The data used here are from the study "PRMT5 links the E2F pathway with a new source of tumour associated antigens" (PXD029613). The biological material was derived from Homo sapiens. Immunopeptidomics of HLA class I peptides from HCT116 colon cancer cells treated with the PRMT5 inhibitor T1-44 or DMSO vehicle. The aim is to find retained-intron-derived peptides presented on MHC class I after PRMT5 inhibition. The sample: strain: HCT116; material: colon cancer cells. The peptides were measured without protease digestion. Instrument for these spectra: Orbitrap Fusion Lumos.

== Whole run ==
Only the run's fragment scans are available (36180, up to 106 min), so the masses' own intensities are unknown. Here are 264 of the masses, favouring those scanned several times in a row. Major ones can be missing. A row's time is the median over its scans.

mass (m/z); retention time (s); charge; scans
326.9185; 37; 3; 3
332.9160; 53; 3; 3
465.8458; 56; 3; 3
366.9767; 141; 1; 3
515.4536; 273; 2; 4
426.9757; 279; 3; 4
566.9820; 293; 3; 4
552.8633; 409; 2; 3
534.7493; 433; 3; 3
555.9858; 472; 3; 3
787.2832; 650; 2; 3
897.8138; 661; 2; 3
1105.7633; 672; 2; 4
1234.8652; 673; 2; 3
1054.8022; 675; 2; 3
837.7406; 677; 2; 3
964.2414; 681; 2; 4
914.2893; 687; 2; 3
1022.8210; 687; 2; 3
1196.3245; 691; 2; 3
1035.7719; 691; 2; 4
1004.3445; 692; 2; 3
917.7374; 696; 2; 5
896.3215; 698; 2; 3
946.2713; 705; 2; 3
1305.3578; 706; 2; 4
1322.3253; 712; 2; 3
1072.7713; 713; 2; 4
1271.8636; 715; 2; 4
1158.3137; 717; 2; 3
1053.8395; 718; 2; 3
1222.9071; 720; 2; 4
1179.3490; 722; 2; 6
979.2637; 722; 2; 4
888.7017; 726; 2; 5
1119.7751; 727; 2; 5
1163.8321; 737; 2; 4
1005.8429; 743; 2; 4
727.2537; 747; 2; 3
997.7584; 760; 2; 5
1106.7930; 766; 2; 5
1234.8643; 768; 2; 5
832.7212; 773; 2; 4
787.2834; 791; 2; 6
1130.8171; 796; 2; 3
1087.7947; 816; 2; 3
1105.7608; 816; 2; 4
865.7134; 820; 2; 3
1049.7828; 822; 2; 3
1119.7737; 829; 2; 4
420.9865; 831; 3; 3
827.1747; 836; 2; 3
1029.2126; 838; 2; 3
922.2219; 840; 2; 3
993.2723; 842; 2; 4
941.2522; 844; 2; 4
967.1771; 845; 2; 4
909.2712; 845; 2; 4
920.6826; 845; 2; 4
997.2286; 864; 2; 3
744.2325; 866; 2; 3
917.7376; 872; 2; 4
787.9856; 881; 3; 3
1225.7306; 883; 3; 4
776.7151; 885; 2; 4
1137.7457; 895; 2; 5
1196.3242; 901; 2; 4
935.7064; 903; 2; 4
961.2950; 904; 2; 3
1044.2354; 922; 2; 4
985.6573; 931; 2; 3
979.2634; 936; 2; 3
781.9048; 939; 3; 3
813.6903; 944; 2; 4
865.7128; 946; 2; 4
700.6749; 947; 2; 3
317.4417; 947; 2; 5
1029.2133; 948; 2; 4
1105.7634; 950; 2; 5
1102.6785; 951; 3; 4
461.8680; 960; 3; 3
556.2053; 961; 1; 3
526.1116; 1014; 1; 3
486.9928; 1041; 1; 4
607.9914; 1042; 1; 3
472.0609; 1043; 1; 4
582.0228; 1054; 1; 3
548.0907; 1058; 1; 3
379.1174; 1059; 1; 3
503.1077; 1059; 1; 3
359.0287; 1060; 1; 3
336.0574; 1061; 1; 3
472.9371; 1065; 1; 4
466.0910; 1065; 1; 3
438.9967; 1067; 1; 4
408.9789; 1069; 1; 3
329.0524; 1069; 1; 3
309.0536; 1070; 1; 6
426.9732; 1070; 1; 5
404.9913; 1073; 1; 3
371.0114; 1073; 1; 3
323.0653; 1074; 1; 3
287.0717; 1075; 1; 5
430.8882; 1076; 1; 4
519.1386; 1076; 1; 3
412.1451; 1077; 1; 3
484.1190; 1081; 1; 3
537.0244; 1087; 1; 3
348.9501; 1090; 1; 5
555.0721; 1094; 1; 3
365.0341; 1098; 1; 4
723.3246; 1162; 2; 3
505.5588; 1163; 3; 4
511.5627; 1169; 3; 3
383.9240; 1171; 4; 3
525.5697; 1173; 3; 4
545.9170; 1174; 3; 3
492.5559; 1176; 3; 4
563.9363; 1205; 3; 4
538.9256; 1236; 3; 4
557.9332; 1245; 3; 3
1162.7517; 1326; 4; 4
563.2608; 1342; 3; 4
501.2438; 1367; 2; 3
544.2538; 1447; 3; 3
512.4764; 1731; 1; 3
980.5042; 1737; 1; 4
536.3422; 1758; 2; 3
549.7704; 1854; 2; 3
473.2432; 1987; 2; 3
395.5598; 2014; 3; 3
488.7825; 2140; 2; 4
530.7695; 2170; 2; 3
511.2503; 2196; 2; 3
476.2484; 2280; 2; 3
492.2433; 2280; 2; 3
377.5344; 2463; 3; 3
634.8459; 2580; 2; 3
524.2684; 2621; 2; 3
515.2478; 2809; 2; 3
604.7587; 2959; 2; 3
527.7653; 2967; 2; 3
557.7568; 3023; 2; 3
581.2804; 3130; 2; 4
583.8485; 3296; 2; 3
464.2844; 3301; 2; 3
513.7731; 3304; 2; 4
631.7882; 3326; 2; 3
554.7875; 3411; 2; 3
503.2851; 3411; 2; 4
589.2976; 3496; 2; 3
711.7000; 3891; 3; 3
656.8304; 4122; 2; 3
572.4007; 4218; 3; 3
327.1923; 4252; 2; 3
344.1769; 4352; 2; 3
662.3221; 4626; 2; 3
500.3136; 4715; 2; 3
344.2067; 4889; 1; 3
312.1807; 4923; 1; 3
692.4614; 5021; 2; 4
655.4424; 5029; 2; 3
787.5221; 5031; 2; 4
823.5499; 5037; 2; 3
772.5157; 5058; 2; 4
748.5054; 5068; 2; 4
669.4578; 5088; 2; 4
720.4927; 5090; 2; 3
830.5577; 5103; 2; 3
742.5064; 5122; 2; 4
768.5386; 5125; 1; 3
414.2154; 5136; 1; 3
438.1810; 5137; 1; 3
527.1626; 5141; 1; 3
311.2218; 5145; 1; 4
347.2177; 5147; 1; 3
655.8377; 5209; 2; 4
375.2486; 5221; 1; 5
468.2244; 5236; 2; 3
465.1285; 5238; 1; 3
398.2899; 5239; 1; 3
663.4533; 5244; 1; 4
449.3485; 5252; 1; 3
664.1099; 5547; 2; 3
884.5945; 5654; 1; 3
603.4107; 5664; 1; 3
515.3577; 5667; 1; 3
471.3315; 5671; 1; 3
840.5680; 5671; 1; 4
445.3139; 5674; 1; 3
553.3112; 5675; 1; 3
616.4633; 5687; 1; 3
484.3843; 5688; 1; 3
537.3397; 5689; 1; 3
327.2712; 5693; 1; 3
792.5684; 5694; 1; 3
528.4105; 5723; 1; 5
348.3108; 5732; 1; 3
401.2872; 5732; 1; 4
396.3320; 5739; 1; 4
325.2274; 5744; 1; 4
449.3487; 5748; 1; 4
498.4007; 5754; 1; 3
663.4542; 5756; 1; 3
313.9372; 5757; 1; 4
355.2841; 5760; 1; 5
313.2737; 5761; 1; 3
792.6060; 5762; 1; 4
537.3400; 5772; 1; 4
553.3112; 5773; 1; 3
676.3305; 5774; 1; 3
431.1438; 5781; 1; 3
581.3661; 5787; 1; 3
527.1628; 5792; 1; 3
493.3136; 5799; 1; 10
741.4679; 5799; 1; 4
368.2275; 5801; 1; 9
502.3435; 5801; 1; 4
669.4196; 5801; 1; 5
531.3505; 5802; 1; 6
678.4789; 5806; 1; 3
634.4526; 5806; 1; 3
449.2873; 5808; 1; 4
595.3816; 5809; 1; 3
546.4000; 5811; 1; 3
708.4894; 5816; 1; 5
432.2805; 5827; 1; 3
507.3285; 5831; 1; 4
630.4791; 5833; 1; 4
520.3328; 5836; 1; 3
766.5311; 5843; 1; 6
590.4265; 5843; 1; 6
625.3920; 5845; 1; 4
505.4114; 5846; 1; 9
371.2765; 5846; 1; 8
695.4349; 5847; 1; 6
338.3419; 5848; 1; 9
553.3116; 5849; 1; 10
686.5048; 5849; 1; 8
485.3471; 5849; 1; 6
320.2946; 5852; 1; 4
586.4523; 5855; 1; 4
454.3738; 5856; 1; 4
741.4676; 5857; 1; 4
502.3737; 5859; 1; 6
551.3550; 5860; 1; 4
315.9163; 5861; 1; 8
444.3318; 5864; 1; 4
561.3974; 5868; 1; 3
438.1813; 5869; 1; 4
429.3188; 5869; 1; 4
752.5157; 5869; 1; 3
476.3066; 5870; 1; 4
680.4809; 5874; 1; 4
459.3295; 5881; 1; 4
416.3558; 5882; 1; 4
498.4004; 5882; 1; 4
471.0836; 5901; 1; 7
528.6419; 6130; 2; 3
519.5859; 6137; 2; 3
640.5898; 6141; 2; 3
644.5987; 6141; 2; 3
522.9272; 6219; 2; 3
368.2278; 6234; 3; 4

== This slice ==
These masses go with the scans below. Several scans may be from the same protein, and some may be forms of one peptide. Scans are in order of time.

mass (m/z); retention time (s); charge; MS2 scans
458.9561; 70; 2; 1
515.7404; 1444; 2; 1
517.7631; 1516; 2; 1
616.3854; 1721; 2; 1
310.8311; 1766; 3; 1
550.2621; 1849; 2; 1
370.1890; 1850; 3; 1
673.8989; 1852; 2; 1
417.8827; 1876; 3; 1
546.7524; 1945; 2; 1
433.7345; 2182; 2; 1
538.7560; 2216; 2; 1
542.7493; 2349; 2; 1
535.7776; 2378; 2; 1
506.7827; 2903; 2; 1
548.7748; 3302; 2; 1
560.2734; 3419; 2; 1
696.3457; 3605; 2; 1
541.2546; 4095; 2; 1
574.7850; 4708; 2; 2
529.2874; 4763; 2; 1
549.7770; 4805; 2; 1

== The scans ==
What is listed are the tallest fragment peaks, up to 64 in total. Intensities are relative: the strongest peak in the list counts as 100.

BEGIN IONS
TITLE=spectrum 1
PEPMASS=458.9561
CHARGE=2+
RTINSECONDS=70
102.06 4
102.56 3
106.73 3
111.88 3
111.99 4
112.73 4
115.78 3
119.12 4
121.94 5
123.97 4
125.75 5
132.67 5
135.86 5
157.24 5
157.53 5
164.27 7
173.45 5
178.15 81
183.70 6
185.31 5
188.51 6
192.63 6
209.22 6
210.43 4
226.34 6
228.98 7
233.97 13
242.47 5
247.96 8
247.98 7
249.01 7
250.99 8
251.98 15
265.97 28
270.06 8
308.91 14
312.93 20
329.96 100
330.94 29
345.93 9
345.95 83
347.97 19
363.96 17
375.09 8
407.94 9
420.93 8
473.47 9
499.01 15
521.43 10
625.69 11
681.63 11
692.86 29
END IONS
Top hit: no confident match

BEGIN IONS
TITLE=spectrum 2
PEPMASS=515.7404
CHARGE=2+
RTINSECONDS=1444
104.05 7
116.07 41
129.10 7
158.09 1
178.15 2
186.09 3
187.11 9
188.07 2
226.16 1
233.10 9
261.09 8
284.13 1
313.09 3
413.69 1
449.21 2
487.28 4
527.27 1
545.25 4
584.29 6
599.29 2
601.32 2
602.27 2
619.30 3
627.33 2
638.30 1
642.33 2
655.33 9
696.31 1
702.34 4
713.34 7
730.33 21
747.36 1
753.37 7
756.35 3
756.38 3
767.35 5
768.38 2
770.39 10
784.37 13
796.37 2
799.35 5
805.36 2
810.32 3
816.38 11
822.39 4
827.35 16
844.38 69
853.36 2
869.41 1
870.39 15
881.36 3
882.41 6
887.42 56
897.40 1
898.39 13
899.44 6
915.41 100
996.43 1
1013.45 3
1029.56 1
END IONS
Top hit: MEQRGQNAP
Match confidence: confident
Protein: Tumor necrosis factor receptor superfamily member 10B (TNFRSF10B, O14763)
Annotated peaks:
915.41  b8
844.38  b7
887.42  a8
116.07  y1
730.33  b6
827.35  b7-NH3
898.39  b8-NH3
816.38  a7
770.39  y7
187.11  y2
233.10  a2
261.09  b2
104.05  M immonium
753.37  y7-NH3
899.44  y8
882.41  y8-NH3
702.34  a6
545.25  b4
186.09  int. GQ
602.27  b5
642.33  y6
449.21  b8-H2O^2
158.09  int. GQ-CO
413.69  b7-H2O^2
897.40  b8-H2O
284.13  y3-NH3

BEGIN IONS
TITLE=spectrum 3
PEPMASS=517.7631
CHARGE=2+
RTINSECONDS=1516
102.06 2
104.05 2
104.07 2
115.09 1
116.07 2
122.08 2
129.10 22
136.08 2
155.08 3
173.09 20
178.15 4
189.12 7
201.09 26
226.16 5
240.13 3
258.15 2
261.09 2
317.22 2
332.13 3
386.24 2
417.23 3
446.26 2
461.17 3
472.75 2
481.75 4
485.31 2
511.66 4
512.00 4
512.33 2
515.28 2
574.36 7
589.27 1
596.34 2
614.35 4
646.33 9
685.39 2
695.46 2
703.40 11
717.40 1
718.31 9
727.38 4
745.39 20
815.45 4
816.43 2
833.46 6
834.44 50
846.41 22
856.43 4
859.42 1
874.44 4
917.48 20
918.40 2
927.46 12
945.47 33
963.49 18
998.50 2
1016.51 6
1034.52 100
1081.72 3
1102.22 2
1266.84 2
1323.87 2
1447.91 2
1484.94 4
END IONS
Top hit: AEMEKDLAK
Match confidence: confident
Protein: Biogenesis of lysosome-related organelles complex 1 subunit 5 (BLOC1S5, Q8TDH9)
Annotated peaks:
1034.52  prec
834.44  y7
945.47  y8-H2O
201.09  b2
129.10  y1-H2O
173.09  a2
963.49  y8
703.40  y6
574.36  y5
332.13  b3
461.17  b4
446.26  y4
104.05  M immonium
816.43  y7-H2O
102.06  E immonium
685.39  y6-H2O
589.27  b5

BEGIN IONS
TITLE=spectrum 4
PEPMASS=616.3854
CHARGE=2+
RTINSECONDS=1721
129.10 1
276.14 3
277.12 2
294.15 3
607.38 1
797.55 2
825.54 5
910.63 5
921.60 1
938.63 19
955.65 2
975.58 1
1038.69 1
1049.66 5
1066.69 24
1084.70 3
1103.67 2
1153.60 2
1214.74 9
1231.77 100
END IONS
Top hit: KKRKGQVIQF
Match confidence: confident
Protein: Large ribosomal subunit protein eL42 (RPL36A, P83881) (or a close relative)
Annotated peaks:
1231.77  prec
1066.69  b9
938.63  b8
910.63  a8
825.54  b7
1049.66  b9-NH3
276.14  y2-H2O
294.15  y2
797.55  a7
277.12  y2-NH3
1103.67  y9
1038.69  a9
921.60  b8-NH3
607.38  prec-H2O^2
975.58  y8

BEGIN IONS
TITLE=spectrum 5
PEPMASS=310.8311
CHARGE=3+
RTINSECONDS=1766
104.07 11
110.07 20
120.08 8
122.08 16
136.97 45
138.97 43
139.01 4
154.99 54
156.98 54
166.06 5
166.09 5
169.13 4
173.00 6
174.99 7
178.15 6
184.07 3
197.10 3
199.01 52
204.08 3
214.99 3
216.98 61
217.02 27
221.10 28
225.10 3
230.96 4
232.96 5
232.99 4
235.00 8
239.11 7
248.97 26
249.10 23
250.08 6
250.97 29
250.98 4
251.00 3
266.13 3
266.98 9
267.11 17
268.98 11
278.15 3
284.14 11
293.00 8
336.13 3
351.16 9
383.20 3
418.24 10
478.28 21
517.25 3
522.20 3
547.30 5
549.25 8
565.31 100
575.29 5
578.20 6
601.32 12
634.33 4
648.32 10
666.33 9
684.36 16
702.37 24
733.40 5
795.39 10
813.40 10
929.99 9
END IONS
Top hit: VEHSGRVF
Match confidence: confident
Protein: F-box/WD repeat-containing protein 11 (FBXW11, Q9UKB1) (or a close relative)
Annotated peaks:
565.31  y5
702.37  y6
478.28  y4
110.07  H immonium
684.36  y6-H2O
648.32  b6-H2O
813.40  y7-H2O
666.33  b6
120.08  F immonium
547.30  y5-H2O
166.09  y1
383.20  b7^2

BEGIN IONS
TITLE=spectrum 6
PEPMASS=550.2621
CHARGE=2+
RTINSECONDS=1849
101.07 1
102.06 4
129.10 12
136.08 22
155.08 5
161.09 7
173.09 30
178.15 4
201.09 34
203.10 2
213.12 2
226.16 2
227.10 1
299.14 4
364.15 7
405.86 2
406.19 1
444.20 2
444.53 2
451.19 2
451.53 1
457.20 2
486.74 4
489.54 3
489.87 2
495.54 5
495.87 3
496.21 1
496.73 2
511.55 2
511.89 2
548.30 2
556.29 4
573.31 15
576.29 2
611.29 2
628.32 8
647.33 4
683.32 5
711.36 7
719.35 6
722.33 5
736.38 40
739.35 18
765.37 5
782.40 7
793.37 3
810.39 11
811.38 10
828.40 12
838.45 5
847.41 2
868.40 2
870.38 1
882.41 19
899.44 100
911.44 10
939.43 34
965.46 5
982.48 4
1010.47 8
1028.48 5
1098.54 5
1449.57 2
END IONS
Top hit: AEYYRQQAA
Match confidence: confident
Protein: Far upstream element-binding protein 1 (FUBP1, Q96AE4) (or a close relative)
Annotated peaks:
899.44  y7
736.38  y6
201.09  b2
939.43  b7
173.09  a2
136.08  Y immonium
882.41  y7-NH3
573.31  y5
911.44  a7
811.38  b6
1010.47  b8
161.09  y2
364.15  b3
719.35  y6-NH3
683.32  b5
1028.48  y8
102.06  E immonium
982.48  a8
556.29  y5-NH3
793.37  b6-H2O
611.29  int. YYRQ
576.29  int. YRQQ
496.73  b8-H2O^2
406.19  b6^2
101.07  Q immonium

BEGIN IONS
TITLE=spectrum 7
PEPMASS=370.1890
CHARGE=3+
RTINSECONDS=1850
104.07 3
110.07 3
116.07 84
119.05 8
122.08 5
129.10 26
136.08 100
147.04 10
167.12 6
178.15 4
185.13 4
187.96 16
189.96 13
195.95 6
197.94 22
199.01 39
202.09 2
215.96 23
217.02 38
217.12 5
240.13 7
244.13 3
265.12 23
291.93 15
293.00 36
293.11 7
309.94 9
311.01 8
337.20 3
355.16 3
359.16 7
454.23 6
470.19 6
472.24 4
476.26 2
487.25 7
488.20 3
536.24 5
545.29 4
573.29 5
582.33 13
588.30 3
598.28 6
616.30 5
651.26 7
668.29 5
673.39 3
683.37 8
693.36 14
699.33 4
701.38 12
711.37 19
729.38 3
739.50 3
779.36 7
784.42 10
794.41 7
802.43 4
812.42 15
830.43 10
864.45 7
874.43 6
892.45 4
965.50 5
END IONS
Top hit: YEKDDKLTP
Match confidence: confident
Protein: Ezrin (EZR, P15311)
Annotated peaks:
136.08  Y immonium
116.07  y1
265.12  a2
779.36  b6
864.45  a7
293.11  b2
359.16  int. KDD
487.25  int. KDDK
651.26  b5
874.43  b7-H2O
536.24  b4
217.12  y2
472.24  int. DDKL
892.45  b7
488.20  int. EKDD

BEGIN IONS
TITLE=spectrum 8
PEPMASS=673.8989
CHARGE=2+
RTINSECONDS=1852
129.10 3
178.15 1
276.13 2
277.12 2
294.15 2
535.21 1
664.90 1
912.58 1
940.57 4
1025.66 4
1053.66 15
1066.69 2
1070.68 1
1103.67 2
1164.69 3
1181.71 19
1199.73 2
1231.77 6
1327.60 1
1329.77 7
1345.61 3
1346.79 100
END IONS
Relative to scan 4, this peptide measures about 115.03 Da heavier. Shared peaks include that scan's y2 and y9. Moved by the same mass: scan 4's b7 to 940.57 (b8 here), b8 to 1053.66 (b9 here), b9 to 1181.71 (b10 here).
Top hit: DKKRKGQVIQF
Match confidence: confident
Protein: Large ribosomal subunit protein eL42 (RPL36A, P83881) (or a close relative)
Annotated peaks:
1346.79  prec
1181.71  b10
1053.66  b9
1231.77  y10
1025.66  a9
940.57  b8
1164.69  b10-NH3
1103.67  y9
294.15  y2
276.13  y2-H2O
277.12  y2-NH3
912.58  a8
664.90  prec-H2O^2

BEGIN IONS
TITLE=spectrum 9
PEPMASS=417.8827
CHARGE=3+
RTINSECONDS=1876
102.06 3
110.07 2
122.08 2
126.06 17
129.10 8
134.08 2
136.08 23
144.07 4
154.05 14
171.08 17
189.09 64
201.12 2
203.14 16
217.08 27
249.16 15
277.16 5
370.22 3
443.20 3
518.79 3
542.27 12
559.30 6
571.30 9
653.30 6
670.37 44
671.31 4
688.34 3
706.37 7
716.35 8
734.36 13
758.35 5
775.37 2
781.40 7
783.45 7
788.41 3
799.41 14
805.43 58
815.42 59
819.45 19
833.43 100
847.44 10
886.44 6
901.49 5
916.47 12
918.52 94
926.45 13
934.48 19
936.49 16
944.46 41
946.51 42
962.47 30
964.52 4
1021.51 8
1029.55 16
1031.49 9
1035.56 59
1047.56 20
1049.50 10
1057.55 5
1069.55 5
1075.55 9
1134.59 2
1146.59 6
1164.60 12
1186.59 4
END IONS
Top hit: SEVNRGDKYIA
Match confidence: confident
Protein: Kinesin-1 heavy chain (KIF5B, P33176)
Annotated peaks:
189.09  a2
1035.56  y9
217.08  b2
136.08  Y immonium
936.49  y8
203.14  y2
1164.60  y10
1049.50  b9
1031.49  b9-H2O
1021.51  a9
886.44  b8
1146.59  y10-H2O
758.35  b7
102.06  E immonium
443.20  int. NRGD
370.22  int. VNR

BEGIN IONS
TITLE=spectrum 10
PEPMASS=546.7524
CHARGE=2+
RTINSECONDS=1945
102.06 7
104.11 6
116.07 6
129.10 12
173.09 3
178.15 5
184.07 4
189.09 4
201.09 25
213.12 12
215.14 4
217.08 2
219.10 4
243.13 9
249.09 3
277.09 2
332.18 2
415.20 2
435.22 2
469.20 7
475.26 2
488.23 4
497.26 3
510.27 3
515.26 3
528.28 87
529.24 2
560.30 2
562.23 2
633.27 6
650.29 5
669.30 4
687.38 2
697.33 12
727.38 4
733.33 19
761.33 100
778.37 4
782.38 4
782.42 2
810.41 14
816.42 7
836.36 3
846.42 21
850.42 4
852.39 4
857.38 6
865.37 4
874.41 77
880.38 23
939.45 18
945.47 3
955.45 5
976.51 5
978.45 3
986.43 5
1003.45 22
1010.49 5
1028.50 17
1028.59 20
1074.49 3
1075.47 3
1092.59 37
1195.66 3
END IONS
Top hit: M(+15.99)EERAQLEA
Match confidence: confident
Protein: Golgin subfamily A member 2 (GOLGA2, Q08379)
Annotated peaks:
761.33  b6
874.41  b7
201.09  y2-H2O
1003.45  b8
846.42  a7
733.33  a6
939.45  b8-CH4SO
810.41  b7-CH4SO
697.33  b6-CH4SO
816.42  y7
102.06  E immonium
857.38  b7-NH3
633.27  b5
986.43  b8-NH3
219.10  y2
945.47  y8
249.09  a2
277.09  b2
687.38  y6
562.23  b4
332.18  y3

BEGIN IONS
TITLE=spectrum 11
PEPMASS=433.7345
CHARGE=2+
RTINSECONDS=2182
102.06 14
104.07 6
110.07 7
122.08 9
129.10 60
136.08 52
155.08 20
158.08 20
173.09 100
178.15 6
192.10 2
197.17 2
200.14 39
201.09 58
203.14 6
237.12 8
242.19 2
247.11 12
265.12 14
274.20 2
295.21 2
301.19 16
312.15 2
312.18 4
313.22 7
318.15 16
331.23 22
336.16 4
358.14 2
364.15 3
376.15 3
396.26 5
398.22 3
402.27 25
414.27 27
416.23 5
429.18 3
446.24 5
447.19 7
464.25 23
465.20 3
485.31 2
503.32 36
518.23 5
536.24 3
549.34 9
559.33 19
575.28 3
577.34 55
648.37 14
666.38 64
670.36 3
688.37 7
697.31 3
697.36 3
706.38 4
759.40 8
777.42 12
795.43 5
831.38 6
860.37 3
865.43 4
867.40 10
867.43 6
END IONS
Top hit: AEYTAKIA
Match confidence: confident
Protein: Ezrin (EZR, P15311)
Annotated peaks:
173.09  a2
666.38  y6
201.09  b2
136.08  Y immonium
200.14  int. AK
503.32  y5
414.27  int. TAKI
402.27  y4
464.25  int. YTAK
331.23  y3
301.19  int. TAK
102.06  E immonium
265.12  int. YT
648.37  y6-H2O
247.11  int. YT-H2O
777.42  b7
759.40  b7-H2O
237.12  int. YT-CO
313.22  y3-H2O
447.19  b4-H2O
203.14  y2
795.43  y7
518.23  b5-H2O
336.16  a3
465.20  b4
398.22  y7^2
364.15  b3
536.24  b5
242.19  int. KI
485.31  y5-H2O

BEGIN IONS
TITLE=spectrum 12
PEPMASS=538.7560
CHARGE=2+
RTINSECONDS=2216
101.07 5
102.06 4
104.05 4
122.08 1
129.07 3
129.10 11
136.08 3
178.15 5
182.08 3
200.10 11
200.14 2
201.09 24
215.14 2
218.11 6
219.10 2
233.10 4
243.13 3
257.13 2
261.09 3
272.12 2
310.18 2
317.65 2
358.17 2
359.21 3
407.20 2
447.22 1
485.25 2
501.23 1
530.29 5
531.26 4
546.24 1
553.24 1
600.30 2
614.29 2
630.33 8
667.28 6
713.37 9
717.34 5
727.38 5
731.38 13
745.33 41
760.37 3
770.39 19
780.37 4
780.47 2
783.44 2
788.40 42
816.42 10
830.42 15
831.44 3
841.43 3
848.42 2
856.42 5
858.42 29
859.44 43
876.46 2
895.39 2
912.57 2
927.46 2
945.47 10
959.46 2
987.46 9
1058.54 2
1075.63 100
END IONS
Relative to scan 10, the neutral mass is about 15.99 Da lighter. Shared peaks include scan 10's y2, y7 and y8. Shifted by that mass: scan 10's b2 to 261.09, b4 to 546.24, b6 to 745.33, b7 to 858.42, b8 to 987.46.
Top hit: MEERAQLEA
Match confidence: confident
Protein: Golgin subfamily A member 2 (GOLGA2, Q08379)
Annotated peaks:
745.33  b6
858.42  b7
201.09  y2-H2O
830.42  a7
816.42  y7
945.47  y8
987.46  b8
717.34  a6
101.07  Q immonium
102.06  E immonium
233.10  a2
104.05  M immonium
261.09  b2
927.46  y8-H2O
959.46  a8
219.10  y2
485.25  int. ERAQ
546.24  b4

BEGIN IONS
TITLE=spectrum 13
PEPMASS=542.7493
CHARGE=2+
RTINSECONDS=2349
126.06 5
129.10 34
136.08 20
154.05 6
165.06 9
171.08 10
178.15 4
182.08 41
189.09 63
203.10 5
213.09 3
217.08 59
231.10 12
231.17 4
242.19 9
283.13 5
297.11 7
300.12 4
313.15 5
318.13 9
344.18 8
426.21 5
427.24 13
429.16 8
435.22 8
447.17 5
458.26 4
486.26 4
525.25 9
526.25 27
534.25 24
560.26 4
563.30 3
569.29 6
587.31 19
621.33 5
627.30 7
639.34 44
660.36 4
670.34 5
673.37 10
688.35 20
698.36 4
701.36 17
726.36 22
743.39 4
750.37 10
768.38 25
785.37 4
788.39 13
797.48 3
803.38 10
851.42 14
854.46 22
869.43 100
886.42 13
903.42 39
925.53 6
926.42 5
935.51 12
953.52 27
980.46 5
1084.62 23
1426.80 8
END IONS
Top hit: ASDRTGLSDY
Match confidence: fairly confident
Protein: Adhesion G protein-coupled receptor A3 (ADGRA3, Q8IWK6)
Annotated peaks:
182.08  y1
903.42  b9
136.08  Y immonium
701.36  b7
788.39  b8
673.37  a7
297.11  y2
926.42  y8
Probably mixed in: SETELKDTY (2+, m/z 543.25): b2 217.08, y2 283.13, b3 318.13, b4 447.17, y4 526.25, b5 560.26, y5 639.34, b6 688.35, y6 768.38, b7 803.38, y7 869.43

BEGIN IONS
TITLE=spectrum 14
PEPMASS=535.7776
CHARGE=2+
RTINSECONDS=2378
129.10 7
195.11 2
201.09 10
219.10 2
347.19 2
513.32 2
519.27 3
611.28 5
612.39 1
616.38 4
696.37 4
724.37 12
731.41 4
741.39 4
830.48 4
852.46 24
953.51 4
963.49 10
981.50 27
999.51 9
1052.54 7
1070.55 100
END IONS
Top hit: (-17.03)-QEVDRIKEA
Match confidence: confident
Protein: Kinesin-1 heavy chain (KIF5B, P33176) (or a close relative)
Annotated peaks:
1070.55  prec
981.50  b8
852.46  b7
724.37  b6
201.09  y2-H2O
963.49  b8-H2O
611.28  b5
696.37  a6
830.48  y7
731.41  y6
953.51  a8
616.38  y5
347.19  y3
513.32  int. DRIK
219.10  y2

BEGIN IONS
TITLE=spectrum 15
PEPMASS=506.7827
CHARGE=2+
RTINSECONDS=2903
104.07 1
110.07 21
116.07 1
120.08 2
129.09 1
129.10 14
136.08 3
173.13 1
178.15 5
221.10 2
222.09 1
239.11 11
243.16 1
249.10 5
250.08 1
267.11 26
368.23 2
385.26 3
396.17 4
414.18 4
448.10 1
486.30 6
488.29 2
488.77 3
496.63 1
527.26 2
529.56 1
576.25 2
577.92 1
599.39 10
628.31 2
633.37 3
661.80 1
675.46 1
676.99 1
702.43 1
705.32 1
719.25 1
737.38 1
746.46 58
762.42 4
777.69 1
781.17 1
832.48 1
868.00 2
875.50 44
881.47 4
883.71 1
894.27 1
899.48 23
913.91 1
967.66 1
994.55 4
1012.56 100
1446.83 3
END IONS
Top hit: HEFLTPRL
Match confidence: confident
Protein: InaD-like protein (PATJ, Q8NI35)
Annotated peaks:
1012.56  prec
746.46  y6
875.50  y7
267.11  b2
110.07  H immonium
239.11  a2
599.39  y5
486.30  y4
249.10  b2-H2O
396.17  b3-H2O
881.47  b7
414.18  b3
385.26  y3
120.08  F immonium
368.23  y3-NH3
527.26  b4
628.31  b5

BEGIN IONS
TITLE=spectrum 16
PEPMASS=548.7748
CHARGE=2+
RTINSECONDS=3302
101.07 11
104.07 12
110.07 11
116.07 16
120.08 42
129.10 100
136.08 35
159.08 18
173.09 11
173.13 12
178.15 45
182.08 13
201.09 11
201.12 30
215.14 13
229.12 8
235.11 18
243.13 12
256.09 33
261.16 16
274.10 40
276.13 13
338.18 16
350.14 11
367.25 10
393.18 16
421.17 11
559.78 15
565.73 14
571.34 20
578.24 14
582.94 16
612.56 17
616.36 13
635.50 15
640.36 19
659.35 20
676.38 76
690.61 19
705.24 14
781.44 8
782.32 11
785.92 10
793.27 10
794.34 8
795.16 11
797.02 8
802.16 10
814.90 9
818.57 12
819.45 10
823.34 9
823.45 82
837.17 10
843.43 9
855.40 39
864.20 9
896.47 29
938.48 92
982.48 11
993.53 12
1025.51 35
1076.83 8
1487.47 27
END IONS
Top hit: ASDFQPLRY
Match confidence: confident
Protein: Zinc finger protein GLIS2 (GLIS2, Q9BZE0)
Annotated peaks:
938.48  y7
823.45  y6
676.38  y5
120.08  F immonium
274.10  b3
1025.51  y8
136.08  Y immonium
256.09  b3-H2O
659.35  y5-NH3
159.08  b2
393.18  a4
338.18  y2
182.08  y1
421.17  b4
101.07  Q immonium
350.14  int. SDF
367.25  int. PLR

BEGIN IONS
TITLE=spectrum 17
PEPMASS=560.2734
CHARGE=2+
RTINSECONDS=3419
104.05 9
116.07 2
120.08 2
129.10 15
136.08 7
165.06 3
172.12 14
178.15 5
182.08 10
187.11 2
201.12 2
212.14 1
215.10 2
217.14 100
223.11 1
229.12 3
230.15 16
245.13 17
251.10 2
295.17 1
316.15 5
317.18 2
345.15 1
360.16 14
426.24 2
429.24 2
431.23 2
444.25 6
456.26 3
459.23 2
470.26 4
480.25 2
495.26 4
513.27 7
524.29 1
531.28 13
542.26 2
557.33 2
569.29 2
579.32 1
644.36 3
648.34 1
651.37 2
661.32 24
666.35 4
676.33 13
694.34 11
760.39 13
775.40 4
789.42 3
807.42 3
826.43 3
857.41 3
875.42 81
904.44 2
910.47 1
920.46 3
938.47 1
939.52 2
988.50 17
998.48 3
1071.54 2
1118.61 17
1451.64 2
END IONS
Top hit: MIDVTKSYY
Match confidence: confident
Protein: Dynactin subunit 5 (DCTN5, Q9BTE1)
Annotated peaks:
217.14  a2
875.42  y7
661.32  y5
245.13  b2
988.50  y8
230.15  int. TK
360.16  b3
760.39  y6
182.08  y1
104.05  M immonium
136.08  Y immonium
444.25  int. DVTK
316.15  int. DVT
775.40  b7
920.46  b8-H2O
857.41  y7-H2O
229.12  int. ID
480.25  int. TKSY
251.10  int. SY
215.10  int. DV
431.23  a4
201.12  int. VT
187.11  int. DV-CO
429.24  int. IDVT
459.23  b4
542.26  b5-H2O
317.18  int. TKS
938.47  b8
212.14  int. TK-H2O
345.15  y2
910.47  a8
223.11  int. SY-CO

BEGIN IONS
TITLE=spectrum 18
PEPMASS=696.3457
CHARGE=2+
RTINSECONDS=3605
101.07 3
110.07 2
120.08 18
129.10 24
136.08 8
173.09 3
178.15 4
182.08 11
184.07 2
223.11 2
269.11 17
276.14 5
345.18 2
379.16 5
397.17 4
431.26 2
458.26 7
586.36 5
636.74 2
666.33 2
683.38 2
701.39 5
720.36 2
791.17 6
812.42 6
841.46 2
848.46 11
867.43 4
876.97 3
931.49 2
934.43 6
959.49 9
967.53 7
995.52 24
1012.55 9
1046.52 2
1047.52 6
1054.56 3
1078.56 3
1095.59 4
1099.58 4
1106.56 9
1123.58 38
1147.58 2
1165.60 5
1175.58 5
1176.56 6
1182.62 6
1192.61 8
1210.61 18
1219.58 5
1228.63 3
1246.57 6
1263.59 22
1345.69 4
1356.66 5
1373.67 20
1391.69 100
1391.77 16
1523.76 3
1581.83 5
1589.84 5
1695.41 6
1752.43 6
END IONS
Top hit: KSELKDFFQSY
Match confidence: confident
Protein: Ras GTPase-activating protein-binding protein 1 (G3BP1, Q13283)
Annotated peaks:
1391.69  prec
1123.58  b9
995.52  b8
1263.59  y10
1210.61  b10
120.08  F immonium
269.11  y2
182.08  y1
848.46  b7
1106.56  b9-NH3
136.08  Y immonium
1192.61  b10-H2O
967.53  a8
458.26  b4
1176.56  y9
934.43  y7
1047.52  y8
1246.57  y10-NH3
1182.62  a10
379.16  y3-H2O
586.36  b5
276.14  int. FQ
701.39  b6
1095.59  a9
397.17  y3
101.07  Q immonium
345.18  b3
683.38  b6-H2O

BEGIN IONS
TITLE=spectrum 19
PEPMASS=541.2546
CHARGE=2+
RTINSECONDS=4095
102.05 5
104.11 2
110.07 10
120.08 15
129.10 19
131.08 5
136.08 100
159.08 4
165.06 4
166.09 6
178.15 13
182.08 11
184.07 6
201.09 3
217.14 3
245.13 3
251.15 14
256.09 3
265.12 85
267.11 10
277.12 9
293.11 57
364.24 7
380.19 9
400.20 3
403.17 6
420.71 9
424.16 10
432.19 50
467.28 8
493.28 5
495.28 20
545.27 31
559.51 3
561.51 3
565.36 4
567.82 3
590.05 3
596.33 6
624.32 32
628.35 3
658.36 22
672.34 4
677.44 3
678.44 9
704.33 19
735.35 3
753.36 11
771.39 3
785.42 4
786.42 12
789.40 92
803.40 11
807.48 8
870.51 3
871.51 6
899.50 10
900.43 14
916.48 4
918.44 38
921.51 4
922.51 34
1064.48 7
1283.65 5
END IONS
Top hit: YEMILHEF
Match confidence: confident
Protein: Vacuolar protein sorting-associated protein 41 homolog (VPS41, P49754)
Annotated peaks:
136.08  Y immonium
789.40  y6
265.12  a2
293.11  b2
432.19  y3
918.44  y7
545.27  y4
658.36  y5
495.28  int. MILH
120.08  F immonium
251.15  int. LH
900.43  y7-H2O
267.11  int. HE
110.07  H immonium
424.16  b3
380.19  int. LHE
277.12  y2-H2O
364.24  int. ILH
166.09  y1
102.05  E immonium
493.28  int. ILHE
771.39  y6-H2O
217.14  int. MI-CO
245.13  int. MI
Probably mixed in: GTDELRLLY (2+, m/z 540.29): b2 159.08, y1 182.08, b6 672.34, y5 677.44, b7 785.42, y7 921.51

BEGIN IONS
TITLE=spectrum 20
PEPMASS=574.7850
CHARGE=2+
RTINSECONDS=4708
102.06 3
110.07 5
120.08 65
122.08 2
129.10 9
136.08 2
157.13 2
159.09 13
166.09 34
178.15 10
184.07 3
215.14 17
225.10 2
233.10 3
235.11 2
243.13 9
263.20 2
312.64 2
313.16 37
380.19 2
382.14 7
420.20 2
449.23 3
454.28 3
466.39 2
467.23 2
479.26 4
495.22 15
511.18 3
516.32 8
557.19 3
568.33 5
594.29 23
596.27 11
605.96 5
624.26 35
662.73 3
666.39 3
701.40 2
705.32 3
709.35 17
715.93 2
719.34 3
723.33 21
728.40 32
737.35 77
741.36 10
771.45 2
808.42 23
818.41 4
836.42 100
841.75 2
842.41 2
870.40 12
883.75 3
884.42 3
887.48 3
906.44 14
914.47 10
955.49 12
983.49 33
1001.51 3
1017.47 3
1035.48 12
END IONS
Top hit: LEDEHLVFF
Match confidence: fairly confident
Other candidates: LEDHELVFF (doubtful)
Protein: Thiosulfate:glutathione sulfurtransferase (TSTD1, Q8NFU3)
Annotated peaks for the leading candidate:
836.42  b7
737.35  b6
120.08  F immonium
313.16  y2
624.26  b5
166.09  y1
983.49  b8
808.42  a7
215.14  a2
709.35  a6
495.22  int. DEHL
906.44  y7
1035.48  y8
955.49  a8
596.27  a5
243.13  b2
382.14  int. DEH
110.07  H immonium
818.41  b7-H2O
479.26  int. EHLV
511.18  int. EDEH
1017.47  y8-H2O
102.06  E immonium
719.34  b6-H2O
380.19  int. EHL
312.64  b5^2

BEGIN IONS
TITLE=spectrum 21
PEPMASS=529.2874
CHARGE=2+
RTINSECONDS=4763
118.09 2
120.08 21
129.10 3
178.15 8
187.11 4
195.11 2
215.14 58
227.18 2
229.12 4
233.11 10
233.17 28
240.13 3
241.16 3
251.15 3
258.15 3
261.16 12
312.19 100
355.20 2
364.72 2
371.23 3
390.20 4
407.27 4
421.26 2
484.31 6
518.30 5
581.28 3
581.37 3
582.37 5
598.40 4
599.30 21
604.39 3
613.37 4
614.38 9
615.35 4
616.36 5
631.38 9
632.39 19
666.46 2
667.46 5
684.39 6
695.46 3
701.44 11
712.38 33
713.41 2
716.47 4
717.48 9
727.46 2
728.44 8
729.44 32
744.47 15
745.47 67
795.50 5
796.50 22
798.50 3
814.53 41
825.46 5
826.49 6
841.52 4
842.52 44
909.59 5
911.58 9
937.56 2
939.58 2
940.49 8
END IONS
Top hit: HLFSNILDV
Match confidence: fairly confident
Protein: Rho guanine nucleotide exchange factor 16 (ARHGEF16, Q5VV41)
Annotated peaks:
712.38  b6
120.08  F immonium
599.30  b5
233.11  y2
940.49  b8
684.39  a6
825.46  b7
251.15  b2
581.28  b5-H2O
118.09  y1
Probably mixed in: FLEKLLPPV (2+, m/z 528.33): y2 215.14, b2 261.16, y3 312.19, b3 390.20, b4 518.30, b5 631.38, y6 666.46, b6 744.47, y7 795.50, b7 841.52

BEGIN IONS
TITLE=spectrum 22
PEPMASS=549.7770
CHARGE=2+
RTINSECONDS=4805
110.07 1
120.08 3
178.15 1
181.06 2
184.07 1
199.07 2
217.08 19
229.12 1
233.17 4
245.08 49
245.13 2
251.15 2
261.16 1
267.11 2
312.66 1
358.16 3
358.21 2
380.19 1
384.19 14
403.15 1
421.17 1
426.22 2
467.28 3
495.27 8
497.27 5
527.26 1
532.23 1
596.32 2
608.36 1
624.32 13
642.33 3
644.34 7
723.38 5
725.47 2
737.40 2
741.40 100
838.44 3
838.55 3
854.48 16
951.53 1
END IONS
Top hit: DELPFLHEV
Match confidence: confident
Protein: Probable helicase senataxin (SETX, Q7Z333)
Annotated peaks:
741.40  y6
245.08  b2
217.08  a2
854.48  y7
384.19  y3
624.32  int. PFLHE
495.27  int. PFLH
644.34  y5
497.27  y4
723.38  y6-H2O
233.17  int. FL-CO
358.16  b3
120.08  F immonium
267.11  int. HE
251.15  int. LH
245.13  int. PF
358.21  int. LPF
110.07  H immonium
229.12  y2-H2O
380.19  int. LHE
261.16  int. FL
527.26  int. FLHE

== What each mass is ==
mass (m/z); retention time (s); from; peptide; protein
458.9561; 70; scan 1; unknown; -
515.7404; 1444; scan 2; MEQRGQNAP; TNFRSF10B
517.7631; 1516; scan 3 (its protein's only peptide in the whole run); AEMEKDLAK; BLOC1S5 (rests on one peptide)
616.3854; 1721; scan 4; KKRKGQVIQF; RPL36A (or a close relative)
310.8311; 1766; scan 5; VEHSGRVF; FBXW11 (or a close relative)
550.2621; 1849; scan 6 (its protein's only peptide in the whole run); AEYYRQQAA; FUBP1 (or a close relative) (rests on one peptide)
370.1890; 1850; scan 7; YEKDDKLTP; EZR
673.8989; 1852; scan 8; DKKRKGQVIQF; RPL36A (or a close relative)
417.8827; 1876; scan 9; SEVNRGDKYIA; KIF5B
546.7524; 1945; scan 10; M(+15.99)EERAQLEA; GOLGA2
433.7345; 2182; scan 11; AEYTAKIA; EZR
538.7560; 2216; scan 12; MEERAQLEA; GOLGA2
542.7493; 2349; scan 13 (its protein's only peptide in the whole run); ASDRTGLSDY; ADGRA3 (rests on one peptide)
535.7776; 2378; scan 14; (-17.03)-QEVDRIKEA; KIF5B (or a close relative)
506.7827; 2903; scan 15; HEFLTPRL; PATJ
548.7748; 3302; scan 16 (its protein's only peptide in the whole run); ASDFQPLRY; GLIS2 (rests on one peptide)
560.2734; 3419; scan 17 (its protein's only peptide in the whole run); MIDVTKSYY; DCTN5 (rests on one peptide)
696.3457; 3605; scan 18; KSELKDFFQSY; G3BP1
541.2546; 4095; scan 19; YEMILHEF; VPS41
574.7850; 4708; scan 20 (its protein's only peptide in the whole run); LEDEHLVFF; TSTD1 (rests on one peptide)
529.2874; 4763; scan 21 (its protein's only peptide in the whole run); HLFSNILDV; ARHGEF16 (rests on one peptide)
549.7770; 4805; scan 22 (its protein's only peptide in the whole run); DELPFLHEV; SETX (rests on one peptide)

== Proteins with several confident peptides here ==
- Scans 4 and 8: 2 peptides of Large ribosomal subunit protein eL42 (RPL36A, P83881). These scans cover residues 96-106 of its 106 residues. Each could also come from a close relative.
- Scans 7 and 11: 2 peptides of Ezrin (EZR, P15311). These scans cover residues 228-236 and 422-429 of its 586 residues.
- Scans 9 and 14: 2 peptides of Kinesin-1 heavy chain (KIF5B, P33176). These scans cover residues 21-31 and 897-905 of its 963 residues. 1 of the peptides could also come from a close relative.